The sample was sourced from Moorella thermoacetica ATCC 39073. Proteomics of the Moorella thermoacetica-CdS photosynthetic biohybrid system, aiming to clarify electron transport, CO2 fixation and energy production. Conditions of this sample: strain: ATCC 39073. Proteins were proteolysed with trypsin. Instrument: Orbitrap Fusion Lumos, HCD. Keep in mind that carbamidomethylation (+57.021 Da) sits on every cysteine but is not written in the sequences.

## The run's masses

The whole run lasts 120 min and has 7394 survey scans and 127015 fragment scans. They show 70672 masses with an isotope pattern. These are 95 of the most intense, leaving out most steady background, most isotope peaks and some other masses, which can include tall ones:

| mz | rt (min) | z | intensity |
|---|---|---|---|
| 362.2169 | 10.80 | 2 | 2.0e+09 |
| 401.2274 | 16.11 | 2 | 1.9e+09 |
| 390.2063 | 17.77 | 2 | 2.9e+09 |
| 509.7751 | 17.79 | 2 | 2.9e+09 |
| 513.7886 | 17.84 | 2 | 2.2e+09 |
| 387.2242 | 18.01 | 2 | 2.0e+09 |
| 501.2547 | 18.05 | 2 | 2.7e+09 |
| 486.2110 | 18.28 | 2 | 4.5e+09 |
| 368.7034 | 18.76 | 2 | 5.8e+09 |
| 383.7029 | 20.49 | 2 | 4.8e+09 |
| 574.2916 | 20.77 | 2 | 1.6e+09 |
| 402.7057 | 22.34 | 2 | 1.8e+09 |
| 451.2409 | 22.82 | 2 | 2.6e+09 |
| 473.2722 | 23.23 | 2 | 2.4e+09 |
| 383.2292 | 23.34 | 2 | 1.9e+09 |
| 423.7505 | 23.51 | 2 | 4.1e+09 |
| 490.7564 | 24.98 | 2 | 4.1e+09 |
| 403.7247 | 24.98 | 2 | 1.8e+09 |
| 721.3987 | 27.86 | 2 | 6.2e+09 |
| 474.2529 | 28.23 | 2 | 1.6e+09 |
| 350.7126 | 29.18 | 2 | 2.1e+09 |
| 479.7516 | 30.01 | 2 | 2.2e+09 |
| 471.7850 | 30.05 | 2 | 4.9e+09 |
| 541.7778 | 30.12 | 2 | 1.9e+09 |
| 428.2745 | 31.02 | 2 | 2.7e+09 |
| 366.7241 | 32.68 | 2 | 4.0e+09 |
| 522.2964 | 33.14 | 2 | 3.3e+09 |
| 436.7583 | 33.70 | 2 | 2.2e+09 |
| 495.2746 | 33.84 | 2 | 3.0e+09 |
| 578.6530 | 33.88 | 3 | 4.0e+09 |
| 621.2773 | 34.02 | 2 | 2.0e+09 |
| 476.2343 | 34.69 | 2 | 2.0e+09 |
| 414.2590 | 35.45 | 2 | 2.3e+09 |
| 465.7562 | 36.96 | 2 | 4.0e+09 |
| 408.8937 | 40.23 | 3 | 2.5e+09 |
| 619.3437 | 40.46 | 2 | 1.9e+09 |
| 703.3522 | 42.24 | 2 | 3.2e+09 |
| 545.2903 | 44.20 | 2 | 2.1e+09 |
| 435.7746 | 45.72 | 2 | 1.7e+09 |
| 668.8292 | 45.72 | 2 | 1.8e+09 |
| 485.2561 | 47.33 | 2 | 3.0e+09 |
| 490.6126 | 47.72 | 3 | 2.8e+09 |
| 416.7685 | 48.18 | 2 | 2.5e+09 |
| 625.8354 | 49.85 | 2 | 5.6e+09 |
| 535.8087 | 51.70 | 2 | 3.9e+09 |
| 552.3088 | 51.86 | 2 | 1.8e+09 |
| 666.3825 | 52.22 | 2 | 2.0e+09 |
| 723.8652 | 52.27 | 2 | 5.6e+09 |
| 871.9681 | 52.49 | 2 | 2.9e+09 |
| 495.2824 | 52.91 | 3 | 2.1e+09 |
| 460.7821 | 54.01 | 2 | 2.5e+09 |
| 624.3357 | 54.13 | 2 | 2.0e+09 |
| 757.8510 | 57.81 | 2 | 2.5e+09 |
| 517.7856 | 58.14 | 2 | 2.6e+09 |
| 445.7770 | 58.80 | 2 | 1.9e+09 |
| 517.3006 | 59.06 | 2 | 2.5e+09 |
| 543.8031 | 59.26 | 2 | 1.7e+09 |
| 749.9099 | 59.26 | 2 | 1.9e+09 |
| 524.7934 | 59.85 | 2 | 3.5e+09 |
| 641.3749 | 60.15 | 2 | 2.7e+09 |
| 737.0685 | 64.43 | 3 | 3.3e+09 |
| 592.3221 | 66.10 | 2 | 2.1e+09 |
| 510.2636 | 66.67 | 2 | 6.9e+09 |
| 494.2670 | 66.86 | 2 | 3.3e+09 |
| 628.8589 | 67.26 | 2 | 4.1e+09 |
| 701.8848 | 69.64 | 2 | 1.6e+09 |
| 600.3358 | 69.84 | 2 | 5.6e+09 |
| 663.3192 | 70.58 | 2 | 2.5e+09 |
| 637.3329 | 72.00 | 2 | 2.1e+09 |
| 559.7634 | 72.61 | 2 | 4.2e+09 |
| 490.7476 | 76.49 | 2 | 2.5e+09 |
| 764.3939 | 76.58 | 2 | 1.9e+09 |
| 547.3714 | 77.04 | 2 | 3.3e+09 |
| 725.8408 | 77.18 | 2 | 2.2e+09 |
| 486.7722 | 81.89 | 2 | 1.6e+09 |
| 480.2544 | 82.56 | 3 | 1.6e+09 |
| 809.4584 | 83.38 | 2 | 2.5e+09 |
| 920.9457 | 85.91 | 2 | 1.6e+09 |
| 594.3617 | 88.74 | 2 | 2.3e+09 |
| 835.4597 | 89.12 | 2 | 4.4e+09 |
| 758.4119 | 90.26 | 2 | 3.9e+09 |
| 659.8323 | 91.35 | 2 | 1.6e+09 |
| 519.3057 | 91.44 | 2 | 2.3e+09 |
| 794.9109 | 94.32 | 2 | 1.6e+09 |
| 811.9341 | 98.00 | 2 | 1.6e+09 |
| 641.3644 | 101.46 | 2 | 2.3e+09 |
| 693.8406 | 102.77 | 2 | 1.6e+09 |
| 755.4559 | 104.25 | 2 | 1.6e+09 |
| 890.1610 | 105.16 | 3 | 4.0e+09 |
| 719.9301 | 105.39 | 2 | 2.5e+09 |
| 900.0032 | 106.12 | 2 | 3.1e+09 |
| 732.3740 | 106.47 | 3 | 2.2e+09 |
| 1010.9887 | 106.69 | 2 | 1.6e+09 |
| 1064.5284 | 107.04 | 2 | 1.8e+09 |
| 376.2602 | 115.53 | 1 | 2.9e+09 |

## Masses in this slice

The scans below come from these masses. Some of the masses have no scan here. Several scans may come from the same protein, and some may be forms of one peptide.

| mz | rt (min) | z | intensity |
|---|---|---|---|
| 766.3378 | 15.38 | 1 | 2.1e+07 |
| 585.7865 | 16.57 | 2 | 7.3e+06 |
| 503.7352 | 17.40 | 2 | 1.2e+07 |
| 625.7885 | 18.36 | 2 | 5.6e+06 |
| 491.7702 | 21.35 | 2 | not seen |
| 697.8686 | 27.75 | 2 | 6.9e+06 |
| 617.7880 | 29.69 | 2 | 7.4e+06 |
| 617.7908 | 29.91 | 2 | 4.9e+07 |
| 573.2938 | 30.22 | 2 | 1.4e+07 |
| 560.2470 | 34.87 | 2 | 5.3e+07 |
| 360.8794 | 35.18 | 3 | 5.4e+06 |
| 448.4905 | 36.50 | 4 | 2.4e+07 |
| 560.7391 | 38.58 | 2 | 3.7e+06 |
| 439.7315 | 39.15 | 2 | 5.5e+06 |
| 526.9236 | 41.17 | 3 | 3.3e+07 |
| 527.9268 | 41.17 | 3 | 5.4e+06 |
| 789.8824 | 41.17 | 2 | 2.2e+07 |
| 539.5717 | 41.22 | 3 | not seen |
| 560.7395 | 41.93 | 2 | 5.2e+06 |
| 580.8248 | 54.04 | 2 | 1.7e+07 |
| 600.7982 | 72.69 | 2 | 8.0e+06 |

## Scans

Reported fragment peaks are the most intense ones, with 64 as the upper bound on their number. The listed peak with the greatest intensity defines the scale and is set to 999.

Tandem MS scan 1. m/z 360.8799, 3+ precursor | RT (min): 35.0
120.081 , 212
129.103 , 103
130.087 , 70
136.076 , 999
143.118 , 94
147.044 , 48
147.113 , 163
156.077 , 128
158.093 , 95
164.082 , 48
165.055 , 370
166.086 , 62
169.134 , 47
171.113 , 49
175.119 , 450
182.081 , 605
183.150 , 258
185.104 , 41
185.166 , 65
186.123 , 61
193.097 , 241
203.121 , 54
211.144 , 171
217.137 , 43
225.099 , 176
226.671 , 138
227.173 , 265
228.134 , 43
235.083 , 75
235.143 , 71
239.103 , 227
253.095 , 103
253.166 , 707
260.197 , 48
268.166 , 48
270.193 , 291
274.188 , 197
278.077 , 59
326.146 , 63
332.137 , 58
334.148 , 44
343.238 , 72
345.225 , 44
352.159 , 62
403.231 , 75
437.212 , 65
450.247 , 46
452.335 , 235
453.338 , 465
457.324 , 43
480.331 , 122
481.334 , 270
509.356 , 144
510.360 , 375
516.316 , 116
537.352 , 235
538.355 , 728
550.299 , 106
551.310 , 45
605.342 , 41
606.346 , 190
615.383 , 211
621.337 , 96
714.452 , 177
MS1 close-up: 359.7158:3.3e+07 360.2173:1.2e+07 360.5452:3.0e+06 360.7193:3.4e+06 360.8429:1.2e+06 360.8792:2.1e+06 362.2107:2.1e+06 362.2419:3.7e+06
Best candidate: no confident match

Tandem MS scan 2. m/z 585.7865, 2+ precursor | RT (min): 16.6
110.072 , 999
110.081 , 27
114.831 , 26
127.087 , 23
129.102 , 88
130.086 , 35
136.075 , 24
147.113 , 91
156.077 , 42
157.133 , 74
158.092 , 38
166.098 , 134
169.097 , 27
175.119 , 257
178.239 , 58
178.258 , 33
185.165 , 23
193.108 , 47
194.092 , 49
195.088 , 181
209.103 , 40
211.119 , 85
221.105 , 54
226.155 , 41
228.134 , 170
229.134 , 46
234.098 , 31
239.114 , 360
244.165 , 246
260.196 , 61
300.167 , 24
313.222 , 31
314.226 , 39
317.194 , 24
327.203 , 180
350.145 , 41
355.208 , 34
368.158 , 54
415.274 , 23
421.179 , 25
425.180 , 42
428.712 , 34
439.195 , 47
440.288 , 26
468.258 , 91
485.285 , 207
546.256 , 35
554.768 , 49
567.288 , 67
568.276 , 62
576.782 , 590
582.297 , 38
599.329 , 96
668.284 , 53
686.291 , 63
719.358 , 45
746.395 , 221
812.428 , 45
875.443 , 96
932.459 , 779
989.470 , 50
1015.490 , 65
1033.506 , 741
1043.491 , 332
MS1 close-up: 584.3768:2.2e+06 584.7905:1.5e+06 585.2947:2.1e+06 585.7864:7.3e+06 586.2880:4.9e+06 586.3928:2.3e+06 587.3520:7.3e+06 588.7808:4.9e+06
Best candidate: HTGEFNPAAAR 99%
Marked peaks:
| m/z | ion |
|---|---|
| 175.119 | y1 |
| 317.194 | y3 |
| 485.285 | y5 |
| 599.329 | y6 |
| 300.167 | y6++ |
| 746.395 | y7 |
| 875.443 | y8 |
| 932.459 | y9 |
| 1033.506 | y10 |
| 239.114 | b2 |
| 425.180 | b4 |
| 686.291 | b6 |
| 158.092 | y1-NH3 |
| 229.134 | y2-NH3 |
| 468.258 | y5-NH3 |
| 582.297 | y6-NH3 |
| 1015.490 | y10-H2O |
| 221.105 | b2-H2O |
| 668.284 | b6-H2O |
| 211.119 | a2 |
| 576.782 | parent-H2O++ |
| 169.097 | internal PA |
| 110.072 | imm. H |

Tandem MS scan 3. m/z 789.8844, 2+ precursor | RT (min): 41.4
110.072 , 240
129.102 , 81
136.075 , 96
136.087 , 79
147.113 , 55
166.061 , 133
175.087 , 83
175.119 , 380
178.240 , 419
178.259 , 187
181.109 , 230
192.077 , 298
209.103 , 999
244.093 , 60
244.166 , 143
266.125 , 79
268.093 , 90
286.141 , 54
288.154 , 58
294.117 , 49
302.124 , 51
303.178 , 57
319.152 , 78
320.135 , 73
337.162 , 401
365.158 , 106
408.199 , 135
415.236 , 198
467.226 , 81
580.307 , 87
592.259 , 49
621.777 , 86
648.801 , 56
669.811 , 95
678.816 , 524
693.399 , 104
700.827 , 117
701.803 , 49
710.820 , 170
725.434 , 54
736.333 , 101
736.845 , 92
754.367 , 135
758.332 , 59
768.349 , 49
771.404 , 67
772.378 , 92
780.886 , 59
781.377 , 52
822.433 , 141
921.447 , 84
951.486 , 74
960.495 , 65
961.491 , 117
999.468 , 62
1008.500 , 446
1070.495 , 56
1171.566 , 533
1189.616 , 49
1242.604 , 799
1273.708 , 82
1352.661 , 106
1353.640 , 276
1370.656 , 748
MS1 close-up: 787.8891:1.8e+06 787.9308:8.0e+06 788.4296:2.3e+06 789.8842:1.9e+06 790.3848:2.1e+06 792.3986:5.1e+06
Best candidate: AHQAYGEEIIYER 99%
Marked peaks:
| m/z | ion |
|---|---|
| 175.119 | y1 |
| 467.226 | y3 |
| 580.307 | y4 |
| 693.399 | y5 |
| 822.433 | y6 |
| 951.486 | y7 |
| 1008.500 | y8 |
| 1171.566 | y9 |
| 1242.604 | y10 |
| 1370.656 | y11 |
| 754.367 | y12++ |
| 209.103 | b2 |
| 337.162 | b3 |
| 408.199 | b4 |
| 999.468 | b9 |
| 1352.661 | y11-H2O |
| 1353.640 | y11-NH3 |
| 319.152 | b3-H2O |
| 320.135 | b3-NH3 |
| 181.109 | a2 |
| 780.886 | parent-H2O++ |
| 781.377 | parent-NH3++ |
| 266.125 | internal HQ |
| 110.072 | imm. H |
| 136.075 | imm. Y |

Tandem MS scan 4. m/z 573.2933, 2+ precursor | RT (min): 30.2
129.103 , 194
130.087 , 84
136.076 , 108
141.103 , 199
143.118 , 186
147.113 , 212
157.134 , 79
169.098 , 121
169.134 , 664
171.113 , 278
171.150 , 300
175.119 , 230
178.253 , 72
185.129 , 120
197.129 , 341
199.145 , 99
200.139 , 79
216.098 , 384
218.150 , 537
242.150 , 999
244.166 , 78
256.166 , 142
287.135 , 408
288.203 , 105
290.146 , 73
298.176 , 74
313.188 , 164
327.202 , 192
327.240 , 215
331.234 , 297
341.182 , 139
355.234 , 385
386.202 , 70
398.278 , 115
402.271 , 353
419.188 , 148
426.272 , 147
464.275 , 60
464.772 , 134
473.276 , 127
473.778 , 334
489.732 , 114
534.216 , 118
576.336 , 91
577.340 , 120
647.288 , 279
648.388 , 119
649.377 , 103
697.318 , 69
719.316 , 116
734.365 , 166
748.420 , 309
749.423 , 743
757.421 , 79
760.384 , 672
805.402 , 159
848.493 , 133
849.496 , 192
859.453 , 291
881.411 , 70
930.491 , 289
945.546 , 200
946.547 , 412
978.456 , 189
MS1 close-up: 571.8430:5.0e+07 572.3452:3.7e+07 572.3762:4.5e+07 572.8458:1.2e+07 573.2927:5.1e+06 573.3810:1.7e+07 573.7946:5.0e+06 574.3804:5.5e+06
Best candidate: TNAVIIDEDR 99%
Marked peaks:
| m/z | ion |
|---|---|
| 175.119 | y1 |
| 290.146 | y2 |
| 419.188 | y3 |
| 534.216 | y4 |
| 760.384 | y6 |
| 859.453 | y7 |
| 930.491 | y8 |
| 216.098 | b2 |
| 287.135 | b3 |
| 386.202 | b4 |

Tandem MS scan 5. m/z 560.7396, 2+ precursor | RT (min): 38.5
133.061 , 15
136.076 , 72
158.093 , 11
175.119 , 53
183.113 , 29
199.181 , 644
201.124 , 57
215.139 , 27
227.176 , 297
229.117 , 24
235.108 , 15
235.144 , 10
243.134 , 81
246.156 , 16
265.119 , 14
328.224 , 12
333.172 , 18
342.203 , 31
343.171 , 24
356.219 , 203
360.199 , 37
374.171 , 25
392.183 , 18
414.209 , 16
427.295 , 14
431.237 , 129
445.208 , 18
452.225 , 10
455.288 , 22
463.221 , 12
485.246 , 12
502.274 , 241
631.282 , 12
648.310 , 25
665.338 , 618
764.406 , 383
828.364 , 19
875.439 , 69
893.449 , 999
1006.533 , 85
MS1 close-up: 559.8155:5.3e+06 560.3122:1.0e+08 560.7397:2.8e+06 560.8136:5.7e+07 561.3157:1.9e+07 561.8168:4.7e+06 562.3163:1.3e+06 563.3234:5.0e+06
Best candidate: YEFNN(+0.98)NYR 20%; else YEFN(+0.98)NNYR 10%; else something unlisted 70%
Marked peaks (first sequence):
| m/z | ion |
|---|---|
| 175.119 | y1 |
| 452.225 | y3 |
| 828.364 | y6 |
| 158.093 | y1-NH3 |
| 265.119 | a2 |
| 136.076 | imm. Y |

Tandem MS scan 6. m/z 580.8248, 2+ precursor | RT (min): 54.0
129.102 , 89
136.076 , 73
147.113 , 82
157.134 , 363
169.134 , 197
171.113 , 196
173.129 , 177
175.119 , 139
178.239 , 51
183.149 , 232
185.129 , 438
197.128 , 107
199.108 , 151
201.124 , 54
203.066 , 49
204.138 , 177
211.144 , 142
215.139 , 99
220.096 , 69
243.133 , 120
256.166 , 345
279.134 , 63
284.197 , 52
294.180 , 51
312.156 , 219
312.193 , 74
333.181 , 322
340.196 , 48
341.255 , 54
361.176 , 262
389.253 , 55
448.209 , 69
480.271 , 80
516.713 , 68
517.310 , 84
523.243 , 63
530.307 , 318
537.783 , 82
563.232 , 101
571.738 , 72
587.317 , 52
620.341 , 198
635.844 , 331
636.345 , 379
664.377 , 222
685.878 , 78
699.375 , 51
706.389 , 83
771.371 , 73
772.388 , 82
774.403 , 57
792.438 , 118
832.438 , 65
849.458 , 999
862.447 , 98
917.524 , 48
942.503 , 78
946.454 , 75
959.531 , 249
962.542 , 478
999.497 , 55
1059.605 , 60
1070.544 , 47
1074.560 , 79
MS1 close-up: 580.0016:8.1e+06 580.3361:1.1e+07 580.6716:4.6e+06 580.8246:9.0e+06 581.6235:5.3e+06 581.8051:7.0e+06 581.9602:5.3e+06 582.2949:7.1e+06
Best candidate: TPLGQFQTIR 99%
Marked peaks:
| m/z | ion |
|---|---|
| 175.119 | y1 |
| 389.253 | y3 |
| 517.310 | y4 |
| 664.377 | y5 |
| 792.438 | y6 |
| 849.458 | y7 |
| 962.542 | y8 |
| 1059.605 | y9 |
| 530.307 | y9++ |
| 199.108 | b2 |
| 312.193 | b3 |
| 832.438 | y7-NH3 |
| 294.180 | b3-H2O |
| 171.113 | a2 |
| 284.197 | a3 |
Apparently also in the isolation window: TVNDELAHYNPELAR (3+, m/z 581.29): b2 201.124, y6 699.375, y7 862.447, y8 999.497, y9 1070.544

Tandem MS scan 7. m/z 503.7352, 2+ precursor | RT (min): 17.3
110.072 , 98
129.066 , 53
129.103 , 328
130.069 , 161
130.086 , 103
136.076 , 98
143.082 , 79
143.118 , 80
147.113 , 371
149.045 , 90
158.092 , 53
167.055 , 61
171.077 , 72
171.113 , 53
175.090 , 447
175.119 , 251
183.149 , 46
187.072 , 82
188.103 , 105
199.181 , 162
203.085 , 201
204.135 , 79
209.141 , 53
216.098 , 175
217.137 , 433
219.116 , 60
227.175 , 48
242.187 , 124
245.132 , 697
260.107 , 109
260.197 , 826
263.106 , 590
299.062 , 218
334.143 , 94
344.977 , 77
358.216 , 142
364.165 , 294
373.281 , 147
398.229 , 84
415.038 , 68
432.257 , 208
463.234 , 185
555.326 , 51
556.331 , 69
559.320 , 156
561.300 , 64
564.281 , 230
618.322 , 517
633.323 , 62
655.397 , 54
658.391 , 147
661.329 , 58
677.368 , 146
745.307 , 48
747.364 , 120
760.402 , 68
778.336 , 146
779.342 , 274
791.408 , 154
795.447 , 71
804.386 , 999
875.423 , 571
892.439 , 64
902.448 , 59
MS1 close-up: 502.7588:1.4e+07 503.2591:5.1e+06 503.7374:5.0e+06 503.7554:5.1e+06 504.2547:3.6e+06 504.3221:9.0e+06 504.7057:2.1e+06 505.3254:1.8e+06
Best candidate: MAGEGESGLR 99%
Marked peaks:
| m/z | ion |
|---|---|
| 175.119 | y1 |
| 432.257 | y4 |
| 561.300 | y5 |
| 618.322 | y6 |
| 747.364 | y7 |
| 804.386 | y8 |
| 875.423 | y9 |
| 203.085 | b2 |
| 260.107 | b3 |
| 158.092 | y1-NH3 |
| 175.090 | a2 |
Apparently also in the isolation window: NTNLTVCGK (2+, m/z 503.75): y1 147.113, y2 204.135, b2 216.098, y3 364.165, y4 463.234, y5 564.281, y6 677.368, y7 791.408

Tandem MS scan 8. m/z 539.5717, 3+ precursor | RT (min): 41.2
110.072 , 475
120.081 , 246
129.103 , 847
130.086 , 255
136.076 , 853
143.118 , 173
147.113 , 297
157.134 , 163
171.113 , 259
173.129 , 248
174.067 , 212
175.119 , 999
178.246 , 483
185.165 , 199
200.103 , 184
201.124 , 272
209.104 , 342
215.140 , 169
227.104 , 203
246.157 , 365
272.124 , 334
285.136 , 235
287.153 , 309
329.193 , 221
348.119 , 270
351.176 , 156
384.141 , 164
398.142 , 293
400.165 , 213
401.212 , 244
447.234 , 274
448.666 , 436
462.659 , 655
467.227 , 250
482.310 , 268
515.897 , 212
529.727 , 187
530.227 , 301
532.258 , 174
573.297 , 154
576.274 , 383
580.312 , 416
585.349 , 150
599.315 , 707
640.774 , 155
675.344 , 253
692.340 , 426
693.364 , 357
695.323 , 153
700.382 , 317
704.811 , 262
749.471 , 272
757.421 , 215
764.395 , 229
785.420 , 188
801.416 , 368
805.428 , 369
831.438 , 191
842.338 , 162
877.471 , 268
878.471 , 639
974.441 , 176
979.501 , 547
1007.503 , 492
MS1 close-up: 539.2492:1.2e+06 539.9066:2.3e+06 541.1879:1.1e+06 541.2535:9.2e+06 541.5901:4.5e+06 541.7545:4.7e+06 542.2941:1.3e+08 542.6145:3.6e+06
Relative to scan 3, the neutral mass is about 37.94 Da heavier. Recurring here: that scan's b2, y1, y3 and y4.
Best candidate: AHQAYGEEIIYER with a calcium ion in place of two protons (+37.947 Da) (unlocalised) 90%
Marked peaks:
| m/z | ion |
|---|---|
| 175.119 | y1 |
| 467.227 | y3 |
| 580.312 | y4 |
| 640.774 | y10++ |
| 704.811 | y11++ |
| 515.897 | y12+++ |
| 209.104 | b2 |
| 398.142 | b7++ |
| 462.659 | b8++ |
| 110.072 | imm. H |
| 136.076 | imm. Y |

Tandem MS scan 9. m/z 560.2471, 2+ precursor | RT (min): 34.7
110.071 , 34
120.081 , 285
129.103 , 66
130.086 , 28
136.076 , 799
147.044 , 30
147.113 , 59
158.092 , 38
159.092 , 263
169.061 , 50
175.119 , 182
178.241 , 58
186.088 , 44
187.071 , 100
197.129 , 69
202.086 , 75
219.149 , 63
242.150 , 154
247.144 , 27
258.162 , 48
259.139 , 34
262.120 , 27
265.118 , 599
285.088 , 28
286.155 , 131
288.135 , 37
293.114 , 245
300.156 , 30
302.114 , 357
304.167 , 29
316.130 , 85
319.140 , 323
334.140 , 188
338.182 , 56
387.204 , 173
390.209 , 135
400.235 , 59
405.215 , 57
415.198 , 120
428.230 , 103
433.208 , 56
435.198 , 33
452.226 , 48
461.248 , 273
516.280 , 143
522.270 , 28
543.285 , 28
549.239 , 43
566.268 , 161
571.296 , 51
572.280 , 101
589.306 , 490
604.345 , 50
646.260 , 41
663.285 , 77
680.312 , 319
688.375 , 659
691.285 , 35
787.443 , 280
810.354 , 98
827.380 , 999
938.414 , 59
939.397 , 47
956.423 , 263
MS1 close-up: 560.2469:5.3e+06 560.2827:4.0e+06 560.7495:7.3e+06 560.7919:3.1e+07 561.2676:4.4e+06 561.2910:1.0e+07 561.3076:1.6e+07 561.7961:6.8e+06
Best candidate: YEFNNNYR 99%
Marked peaks:
| m/z | ion |
|---|---|
| 175.119 | y1 |
| 338.182 | y2 |
| 452.226 | y3 |
| 566.268 | y4 |
| 680.312 | y5 |
| 827.380 | y6 |
| 956.423 | y7 |
| 293.114 | b2 |
| 158.092 | y1-NH3 |
| 435.198 | y3-NH3 |
| 549.239 | y4-NH3 |
| 663.285 | y5-NH3 |
| 810.354 | y6-NH3 |
| 938.414 | y7-H2O |
| 939.397 | y7-NH3 |
| 265.118 | a2 |
| 262.120 | internal FN |
| 120.081 | imm. F |
| 136.076 | imm. Y |
Apparently also in the isolation window: EGFVVQAGTGR (2+, m/z 560.79): b2 187.071, b3 334.140, y4 390.209, b4 433.208, y5 461.248, y6 589.306, y7 688.375, y8 787.443

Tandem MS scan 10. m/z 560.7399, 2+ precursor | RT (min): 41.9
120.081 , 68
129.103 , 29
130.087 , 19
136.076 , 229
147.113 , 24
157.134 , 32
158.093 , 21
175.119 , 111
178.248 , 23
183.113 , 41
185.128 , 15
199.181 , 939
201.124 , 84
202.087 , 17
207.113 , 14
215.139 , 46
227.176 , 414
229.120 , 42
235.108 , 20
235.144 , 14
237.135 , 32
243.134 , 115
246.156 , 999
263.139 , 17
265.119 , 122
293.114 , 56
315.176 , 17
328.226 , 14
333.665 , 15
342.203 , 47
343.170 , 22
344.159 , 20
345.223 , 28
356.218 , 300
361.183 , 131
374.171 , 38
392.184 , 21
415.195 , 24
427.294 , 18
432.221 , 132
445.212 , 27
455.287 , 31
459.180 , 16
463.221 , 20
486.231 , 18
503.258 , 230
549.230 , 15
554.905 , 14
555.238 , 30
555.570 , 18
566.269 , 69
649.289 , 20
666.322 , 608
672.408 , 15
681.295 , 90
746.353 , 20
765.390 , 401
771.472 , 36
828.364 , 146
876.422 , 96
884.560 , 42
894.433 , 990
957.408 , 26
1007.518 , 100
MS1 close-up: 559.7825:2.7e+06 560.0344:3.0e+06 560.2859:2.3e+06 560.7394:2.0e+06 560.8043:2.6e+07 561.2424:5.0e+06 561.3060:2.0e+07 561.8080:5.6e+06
Relative to scan 9, the neutral mass is about 0.99 Da heavier. Shared peaks include scan 9's b2, y1 and y4. Shifted by that mass: scan 9's y5 to 681.295, y6 to 828.364, y7 to 957.408.
Best candidate: YEFN(+0.98)NNYR 80%; else something unlisted 20%
Marked peaks:
| m/z | ion |
|---|---|
| 175.119 | y1 |
| 566.269 | y4 |
| 681.295 | y5 |
| 828.364 | y6 |
| 957.408 | y7 |
| 293.114 | b2 |
| 158.093 | y1-NH3 |
| 265.119 | a2 |
| 120.081 | imm. F |
| 136.076 | imm. Y |

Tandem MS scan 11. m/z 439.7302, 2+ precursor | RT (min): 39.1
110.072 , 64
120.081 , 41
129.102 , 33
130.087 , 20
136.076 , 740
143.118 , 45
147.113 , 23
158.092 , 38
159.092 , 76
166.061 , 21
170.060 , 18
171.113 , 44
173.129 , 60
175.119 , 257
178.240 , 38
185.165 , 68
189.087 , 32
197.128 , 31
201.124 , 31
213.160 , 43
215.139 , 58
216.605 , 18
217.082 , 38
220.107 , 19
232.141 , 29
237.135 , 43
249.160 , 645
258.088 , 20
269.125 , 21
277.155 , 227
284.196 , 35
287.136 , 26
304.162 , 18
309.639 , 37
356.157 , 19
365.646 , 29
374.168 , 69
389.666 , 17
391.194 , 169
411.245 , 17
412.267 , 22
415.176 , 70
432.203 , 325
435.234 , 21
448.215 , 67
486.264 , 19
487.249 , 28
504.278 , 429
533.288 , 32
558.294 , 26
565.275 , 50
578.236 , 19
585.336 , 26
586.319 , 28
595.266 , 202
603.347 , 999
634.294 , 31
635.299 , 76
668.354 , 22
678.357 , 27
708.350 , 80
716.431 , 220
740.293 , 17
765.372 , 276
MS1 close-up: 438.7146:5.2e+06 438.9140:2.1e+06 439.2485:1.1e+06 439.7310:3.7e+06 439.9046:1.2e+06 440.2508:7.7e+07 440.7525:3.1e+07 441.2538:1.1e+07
Best candidate: LGLYPCR 99%
Marked peaks:
| m/z | ion |
|---|---|
| 175.119 | y1 |
| 432.203 | y3 |
| 595.266 | y4 |
| 708.350 | y5 |
| 765.372 | y6 |
| 171.113 | b2 |
| 284.196 | b3 |
| 158.092 | y1-NH3 |
| 415.176 | y3-NH3 |
| 578.236 | y4-NH3 |
| 143.118 | a2 |
| 136.076 | imm. Y |

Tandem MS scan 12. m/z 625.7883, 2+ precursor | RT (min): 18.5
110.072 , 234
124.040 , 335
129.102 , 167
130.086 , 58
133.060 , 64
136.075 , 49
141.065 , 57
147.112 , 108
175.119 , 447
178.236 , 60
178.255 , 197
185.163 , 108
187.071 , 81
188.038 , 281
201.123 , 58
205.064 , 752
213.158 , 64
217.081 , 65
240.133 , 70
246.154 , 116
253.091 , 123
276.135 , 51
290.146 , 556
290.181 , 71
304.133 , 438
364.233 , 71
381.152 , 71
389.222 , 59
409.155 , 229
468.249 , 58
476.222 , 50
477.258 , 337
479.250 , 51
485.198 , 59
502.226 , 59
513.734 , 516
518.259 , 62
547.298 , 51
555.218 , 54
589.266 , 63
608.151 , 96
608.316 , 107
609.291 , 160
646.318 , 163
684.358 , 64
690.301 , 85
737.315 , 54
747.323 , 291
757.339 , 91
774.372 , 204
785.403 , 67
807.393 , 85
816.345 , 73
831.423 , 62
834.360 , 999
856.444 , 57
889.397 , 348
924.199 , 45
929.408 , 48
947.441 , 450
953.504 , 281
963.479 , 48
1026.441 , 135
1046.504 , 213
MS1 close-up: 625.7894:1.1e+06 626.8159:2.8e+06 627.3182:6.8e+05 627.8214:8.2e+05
Best candidate: GM(+15.99)VISGTSPDDR 99%
Marked peaks:
| m/z | ion |
|---|---|
| 175.119 | y1 |
| 290.146 | y2 |
| 502.226 | y4 |
| 690.301 | y6 |
| 747.323 | y7 |
| 834.360 | y8 |
| 947.441 | y9 |
| 1046.504 | y10 |
| 205.064 | b2 |
| 304.133 | b3 |
| 485.198 | y4-NH3 |
| 816.345 | y8-H2O |
| 141.065 | b2-CH4SO |
| 240.133 | b3-CH4SO |
| 276.135 | a3 |
| 201.123 | internal IS |
| 213.158 | internal VI |

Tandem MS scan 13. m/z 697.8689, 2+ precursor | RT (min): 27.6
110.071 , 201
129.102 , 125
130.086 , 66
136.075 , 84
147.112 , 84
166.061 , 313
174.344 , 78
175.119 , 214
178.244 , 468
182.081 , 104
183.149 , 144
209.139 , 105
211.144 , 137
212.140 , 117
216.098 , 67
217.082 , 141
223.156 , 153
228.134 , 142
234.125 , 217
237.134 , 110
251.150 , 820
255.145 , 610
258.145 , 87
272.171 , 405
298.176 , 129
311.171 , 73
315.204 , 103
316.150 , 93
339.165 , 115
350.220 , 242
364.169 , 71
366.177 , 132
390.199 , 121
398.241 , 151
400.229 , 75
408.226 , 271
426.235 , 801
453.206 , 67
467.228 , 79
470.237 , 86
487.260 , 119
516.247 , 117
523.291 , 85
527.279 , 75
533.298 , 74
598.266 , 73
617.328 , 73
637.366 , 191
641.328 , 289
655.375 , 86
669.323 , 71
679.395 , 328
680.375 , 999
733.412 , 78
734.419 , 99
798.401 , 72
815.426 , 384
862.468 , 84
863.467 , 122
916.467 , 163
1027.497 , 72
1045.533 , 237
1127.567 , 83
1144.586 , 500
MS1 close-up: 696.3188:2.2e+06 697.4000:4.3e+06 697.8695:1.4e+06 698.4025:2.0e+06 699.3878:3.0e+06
Best candidate: IHVETPTNLNEK 99%
Marked peaks:
| m/z | ion |
|---|---|
| 147.112 | y1 |
| 390.199 | y3 |
| 617.328 | y5 |
| 815.426 | y7 |
| 916.467 | y8 |
| 1144.586 | y10 |
| 641.328 | y11++ |
| 251.150 | b2 |
| 350.220 | b3 |
| 129.102 | y1-H2O |
| 130.086 | y1-NH3 |
| 258.145 | y2-H2O |
| 798.401 | y7-NH3 |
| 1027.497 | y9-H2O |
| 1127.567 | y10-NH3 |
| 223.156 | a2 |
| 366.177 | internal HVE |
| 426.235 | internal PTNL |
| 467.228 | internal HVET |
| 669.323 | internal PTNLNE |
| 110.071 | imm. H |

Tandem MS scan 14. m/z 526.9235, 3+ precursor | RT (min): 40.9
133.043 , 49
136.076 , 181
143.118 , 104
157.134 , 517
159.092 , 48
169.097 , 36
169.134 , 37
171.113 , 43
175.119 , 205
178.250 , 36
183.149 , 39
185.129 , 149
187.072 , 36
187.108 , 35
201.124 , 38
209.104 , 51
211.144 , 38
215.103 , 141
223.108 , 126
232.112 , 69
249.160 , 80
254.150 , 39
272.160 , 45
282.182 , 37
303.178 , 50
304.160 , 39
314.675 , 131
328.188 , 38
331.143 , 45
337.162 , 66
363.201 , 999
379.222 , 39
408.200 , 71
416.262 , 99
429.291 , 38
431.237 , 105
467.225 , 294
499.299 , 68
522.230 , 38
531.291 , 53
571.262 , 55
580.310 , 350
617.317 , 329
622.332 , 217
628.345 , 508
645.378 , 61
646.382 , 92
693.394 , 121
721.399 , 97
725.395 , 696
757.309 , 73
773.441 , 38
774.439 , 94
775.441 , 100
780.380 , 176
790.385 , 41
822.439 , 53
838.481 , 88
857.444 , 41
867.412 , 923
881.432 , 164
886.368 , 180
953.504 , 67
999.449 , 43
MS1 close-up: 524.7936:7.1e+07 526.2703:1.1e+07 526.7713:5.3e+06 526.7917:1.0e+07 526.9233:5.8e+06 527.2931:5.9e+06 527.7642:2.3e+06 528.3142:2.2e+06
The same neutral mass as scan 3, at another charge. Recurring here: that scan's b3, b4, b9, y1, y3, y4, y5 and y6.
Best candidate: AHQAYGEEIIYER 99%
Marked peaks:
| m/z | ion |
|---|---|
| 175.119 | y1 |
| 304.160 | y2 |
| 467.225 | y3 |
| 580.310 | y4 |
| 693.394 | y5 |
| 822.439 | y6 |
| 209.104 | b2 |
| 337.162 | b3 |
| 408.200 | b4 |
| 571.262 | b5 |
| 886.368 | b8 |
| 999.449 | b9 |
| 136.076 | imm. Y |
Apparently also in the isolation window: VDLPPDAVAR (2+, m/z 526.79): b2 215.103, b3 328.188, y4 416.262, y5 531.291, y6 628.345, y7 725.395, y8 838.481, y9 953.504

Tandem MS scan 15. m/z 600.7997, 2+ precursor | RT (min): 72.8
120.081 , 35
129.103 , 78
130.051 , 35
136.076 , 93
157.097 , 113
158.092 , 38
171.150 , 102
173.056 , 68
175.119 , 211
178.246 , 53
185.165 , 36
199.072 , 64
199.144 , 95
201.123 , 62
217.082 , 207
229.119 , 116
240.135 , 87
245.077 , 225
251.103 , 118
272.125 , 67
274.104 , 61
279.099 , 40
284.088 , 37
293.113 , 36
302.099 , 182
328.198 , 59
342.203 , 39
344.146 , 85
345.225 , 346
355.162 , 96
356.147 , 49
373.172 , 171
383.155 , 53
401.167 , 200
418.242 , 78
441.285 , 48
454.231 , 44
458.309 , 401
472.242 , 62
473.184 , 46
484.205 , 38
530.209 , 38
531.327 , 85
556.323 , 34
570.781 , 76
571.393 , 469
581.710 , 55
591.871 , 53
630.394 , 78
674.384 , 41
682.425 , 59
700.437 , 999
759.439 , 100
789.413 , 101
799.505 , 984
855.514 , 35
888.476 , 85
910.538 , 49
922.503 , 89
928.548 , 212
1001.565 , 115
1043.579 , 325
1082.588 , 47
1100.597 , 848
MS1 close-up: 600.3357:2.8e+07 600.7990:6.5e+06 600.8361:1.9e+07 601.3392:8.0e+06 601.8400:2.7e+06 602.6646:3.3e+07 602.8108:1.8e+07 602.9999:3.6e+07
Best candidate: DYYEVLGVSR 90%
Marked peaks:
| m/z | ion |
|---|---|
| 175.119 | y1 |
| 418.242 | y4 |
| 531.327 | y5 |
| 630.394 | y6 |
| 759.439 | y7 |
| 922.503 | y8 |
| 279.099 | b2 |
| 158.092 | y1-NH3 |
| 251.103 | a2 |
| 136.076 | imm. Y |
Apparently also in the isolation window: VGDEVEIIGLR (2+, m/z 600.33): b2 157.097, b3 272.125, y3 345.225, b4 401.167, y4 458.309, y5 571.393, y6 700.437, y7 799.505, y8 928.548, y9 1043.579, y10 1100.597

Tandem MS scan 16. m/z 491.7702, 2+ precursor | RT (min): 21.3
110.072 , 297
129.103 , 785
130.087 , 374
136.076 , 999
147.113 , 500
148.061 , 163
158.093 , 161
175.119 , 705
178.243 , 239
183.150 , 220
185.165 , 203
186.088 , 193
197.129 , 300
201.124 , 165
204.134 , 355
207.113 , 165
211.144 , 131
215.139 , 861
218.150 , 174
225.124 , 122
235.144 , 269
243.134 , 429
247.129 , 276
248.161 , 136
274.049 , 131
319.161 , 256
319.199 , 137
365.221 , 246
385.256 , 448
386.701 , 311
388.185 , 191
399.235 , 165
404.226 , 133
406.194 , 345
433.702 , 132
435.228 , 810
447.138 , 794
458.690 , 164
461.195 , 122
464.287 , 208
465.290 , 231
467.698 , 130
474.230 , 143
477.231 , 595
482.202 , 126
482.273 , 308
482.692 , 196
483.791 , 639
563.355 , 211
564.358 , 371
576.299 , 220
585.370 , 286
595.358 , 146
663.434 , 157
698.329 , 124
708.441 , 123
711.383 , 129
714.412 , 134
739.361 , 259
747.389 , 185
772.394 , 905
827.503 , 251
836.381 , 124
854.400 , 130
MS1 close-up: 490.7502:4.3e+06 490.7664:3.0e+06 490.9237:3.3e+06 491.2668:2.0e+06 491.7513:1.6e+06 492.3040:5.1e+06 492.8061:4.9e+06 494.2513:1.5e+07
Best candidate: IPPGVDTGAR 99%
Marked peaks:
| m/z | ion |
|---|---|
| 175.119 | y1 |
| 404.226 | y4 |
| 772.394 | y8 |
| 386.701 | y8++ |
| 435.228 | y9++ |
| 211.144 | b2 |
| 365.221 | b4 |
| 464.287 | b5 |
| 158.093 | y1-NH3 |
| 183.150 | a2 |
Apparently also in the isolation window: RLEPVLTR (2+, m/z 492.31): b3 399.235, y5 585.370, b5 595.358, b6 708.441, y6 714.412, y7 827.503

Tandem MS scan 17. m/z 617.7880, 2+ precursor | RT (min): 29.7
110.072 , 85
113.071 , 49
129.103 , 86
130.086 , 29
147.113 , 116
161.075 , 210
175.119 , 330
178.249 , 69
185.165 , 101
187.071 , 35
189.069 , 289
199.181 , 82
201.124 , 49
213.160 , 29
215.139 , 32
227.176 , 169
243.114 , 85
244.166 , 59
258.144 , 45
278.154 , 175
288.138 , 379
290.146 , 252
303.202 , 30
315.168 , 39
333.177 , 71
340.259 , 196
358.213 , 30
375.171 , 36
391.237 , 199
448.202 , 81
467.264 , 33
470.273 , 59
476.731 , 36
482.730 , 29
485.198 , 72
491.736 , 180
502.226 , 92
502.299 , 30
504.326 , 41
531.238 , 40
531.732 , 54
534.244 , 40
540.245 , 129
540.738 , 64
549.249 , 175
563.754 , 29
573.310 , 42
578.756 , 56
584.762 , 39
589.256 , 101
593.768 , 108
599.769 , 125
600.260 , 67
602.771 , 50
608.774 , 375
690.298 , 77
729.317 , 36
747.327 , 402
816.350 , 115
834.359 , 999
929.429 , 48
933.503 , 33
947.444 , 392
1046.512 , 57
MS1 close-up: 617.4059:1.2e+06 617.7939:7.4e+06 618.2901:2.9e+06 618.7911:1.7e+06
Against scan 12, the neutral mass is about 16.00 Da lighter. Shared peaks include that scan's y1, y2, y4, y7, y8, y9 and y10. Moved by the same mass: scan 12's b2 to 189.069, b3 to 288.138.
Best candidate: GMVISGTSPDDR 99%
Marked peaks:
| m/z | ion |
|---|---|
| 175.119 | y1 |
| 290.146 | y2 |
| 502.226 | y4 |
| 589.256 | y5 |
| 747.327 | y7 |
| 834.359 | y8 |
| 947.444 | y9 |
| 1046.512 | y10 |
| 189.069 | b2 |
| 288.138 | b3 |
| 485.198 | y4-NH3 |
| 729.317 | y7-H2O |
| 816.350 | y8-H2O |
| 929.429 | y9-H2O |
| 161.075 | a2 |
| 185.165 | internal VI-CO |
| 201.124 | internal IS |
| 213.160 | internal VI |
| 258.144 | internal ISG |

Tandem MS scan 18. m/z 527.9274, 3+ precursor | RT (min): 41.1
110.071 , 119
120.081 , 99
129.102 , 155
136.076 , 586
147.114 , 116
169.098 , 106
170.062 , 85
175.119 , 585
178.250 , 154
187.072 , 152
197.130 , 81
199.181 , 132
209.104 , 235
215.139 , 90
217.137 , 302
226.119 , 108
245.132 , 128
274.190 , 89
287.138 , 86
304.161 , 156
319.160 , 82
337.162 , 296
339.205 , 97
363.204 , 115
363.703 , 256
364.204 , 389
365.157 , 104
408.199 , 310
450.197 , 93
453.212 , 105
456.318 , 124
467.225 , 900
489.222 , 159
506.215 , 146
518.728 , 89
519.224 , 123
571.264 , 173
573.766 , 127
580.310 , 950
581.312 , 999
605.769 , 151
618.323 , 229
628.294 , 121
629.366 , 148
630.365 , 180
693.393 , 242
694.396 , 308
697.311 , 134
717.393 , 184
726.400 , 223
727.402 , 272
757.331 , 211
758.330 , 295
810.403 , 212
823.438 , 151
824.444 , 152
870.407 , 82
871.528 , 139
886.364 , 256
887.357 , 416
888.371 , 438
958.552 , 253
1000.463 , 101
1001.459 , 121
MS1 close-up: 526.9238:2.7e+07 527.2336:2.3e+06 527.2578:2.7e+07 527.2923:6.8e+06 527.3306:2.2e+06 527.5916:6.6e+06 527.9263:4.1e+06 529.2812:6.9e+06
Best candidate: AHQAYGEEIIYER selected as M+3 99%
Marked peaks:
| m/z | ion |
|---|---|
| 175.119 | y1 |
| 304.161 | y2 |
| 467.225 | y3 |
| 580.310 | y4 |
| 693.393 | y5 |
| 209.104 | b2 |
| 337.162 | b3 |
| 408.199 | b4 |
| 571.264 | b5 |
| 757.331 | b7 |
| 886.364 | b8 |
| 287.138 | y2-NH3 |
| 450.197 | y3-NH3 |
| 110.071 | imm. H |
| 136.076 | imm. Y |
| 581.312 | y4 isotope |
| 694.396 | y5 isotope |
| 758.330 | b7 isotope |

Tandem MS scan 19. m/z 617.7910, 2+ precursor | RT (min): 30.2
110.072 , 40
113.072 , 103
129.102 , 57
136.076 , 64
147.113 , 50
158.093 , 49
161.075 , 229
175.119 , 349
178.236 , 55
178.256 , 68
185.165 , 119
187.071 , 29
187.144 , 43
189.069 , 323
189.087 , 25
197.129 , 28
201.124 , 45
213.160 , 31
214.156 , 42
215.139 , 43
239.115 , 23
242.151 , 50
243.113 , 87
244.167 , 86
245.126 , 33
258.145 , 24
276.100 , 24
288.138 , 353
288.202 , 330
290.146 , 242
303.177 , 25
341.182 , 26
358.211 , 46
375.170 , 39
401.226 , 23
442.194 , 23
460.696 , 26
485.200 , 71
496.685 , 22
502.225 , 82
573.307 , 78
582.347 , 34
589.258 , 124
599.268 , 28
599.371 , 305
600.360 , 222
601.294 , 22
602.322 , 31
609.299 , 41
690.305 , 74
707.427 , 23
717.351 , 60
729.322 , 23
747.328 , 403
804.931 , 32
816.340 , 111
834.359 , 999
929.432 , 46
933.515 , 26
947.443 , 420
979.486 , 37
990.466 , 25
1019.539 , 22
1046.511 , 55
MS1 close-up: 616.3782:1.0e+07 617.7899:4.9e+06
Same precursor as scan 17 and at about the same time. Shared peaks include scan 17's y1, y2, y4, y5, y7, y8, y9 and y10.
Best candidate: GMVISGTSPDDR 99%
Marked peaks:
| m/z | ion |
|---|---|
| 175.119 | y1 |
| 290.146 | y2 |
| 502.225 | y4 |
| 589.258 | y5 |
| 690.305 | y6 |
| 747.328 | y7 |
| 834.359 | y8 |
| 947.443 | y9 |
| 1046.511 | y10 |
| 189.069 | b2 |
| 288.138 | b3 |
| 401.226 | b4 |
| 158.093 | y1-NH3 |
| 485.200 | y4-NH3 |
| 729.322 | y7-H2O |
| 929.432 | y9-H2O |
| 161.075 | a2 |
| 185.165 | internal VI-CO |
| 189.087 | internal TS |
| 201.124 | internal IS |
| 213.160 | internal VI |
| 258.145 | internal ISG |

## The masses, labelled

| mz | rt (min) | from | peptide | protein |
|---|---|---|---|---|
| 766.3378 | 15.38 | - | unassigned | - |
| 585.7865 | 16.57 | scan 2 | HTGEFNPAAAR | 4Fe-4S ferredoxin, iron-sulfur binding protein (Q2RKK0) |
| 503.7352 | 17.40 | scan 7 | MAGEGESGLR | dnaJ |
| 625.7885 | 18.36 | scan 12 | GM(+15.99)VISGTSPDDR | pyrG |
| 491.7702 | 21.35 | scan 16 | IPPGVDTGAR | dnaJ |
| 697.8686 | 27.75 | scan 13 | IHVETPTNLNEK | dnaJ |
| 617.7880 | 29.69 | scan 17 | GMVISGTSPDDR | pyrG |
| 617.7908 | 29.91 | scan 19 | GMVISGTSPDDR | pyrG |
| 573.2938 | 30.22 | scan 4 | TNAVIIDEDR | 4Fe-4S ferredoxin, iron-sulfur binding protein (Q2RKK0) |
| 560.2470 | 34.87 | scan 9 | YEFNNNYR | pyrG |
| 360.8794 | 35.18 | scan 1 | unassigned | - |
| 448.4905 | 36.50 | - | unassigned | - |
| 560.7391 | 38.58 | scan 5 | YEFNN(+0.98)NYR (only a guess) | pyrG, if the peptide is right |
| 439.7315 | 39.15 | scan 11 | LGLYPCR | pyrG |
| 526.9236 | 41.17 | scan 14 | AHQAYGEEIIYER | pyrG |
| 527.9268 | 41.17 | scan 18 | AHQAYGEEIIYER selected as M+3 | pyrG |
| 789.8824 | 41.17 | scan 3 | AHQAYGEEIIYER | pyrG |
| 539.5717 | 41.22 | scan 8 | AHQAYGEEIIYER with a calcium ion in place of two protons (+37.947 Da) (unlocalised) | pyrG |
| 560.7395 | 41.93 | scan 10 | YEFN(+0.98)NNYR (uncertain) | pyrG, if the peptide is right |
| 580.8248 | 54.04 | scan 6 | TPLGQFQTIR | dnaJ |
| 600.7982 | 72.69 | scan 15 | DYYEVLGVSR | dnaJ |

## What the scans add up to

- Scans 2 and 4: 2 peptides of 4Fe-4S ferredoxin, iron-sulfur binding protein (Moth_0721, Q2RKK0). These scans cover residues 26-36 and 76-85 of its 159 residues.
- Scans 3, 8, 9, 11, 12, 14, 17, 18 and 19: 4 peptides of CTP synthase (pyrG, Q2RFU8). These scans cover residues 433-439, 446-458, 463-470 and 477-488 of its 537 residues. Scans 5 and 10 may belong here too.
- Scans 6, 7, 13, 15 and 16: 5 peptides of Chaperone protein DnaJ (dnaJ, Q2RKX3). These scans cover residues 5-14, 182-191, 226-235, 238-247 and 335-346 of its 382 residues.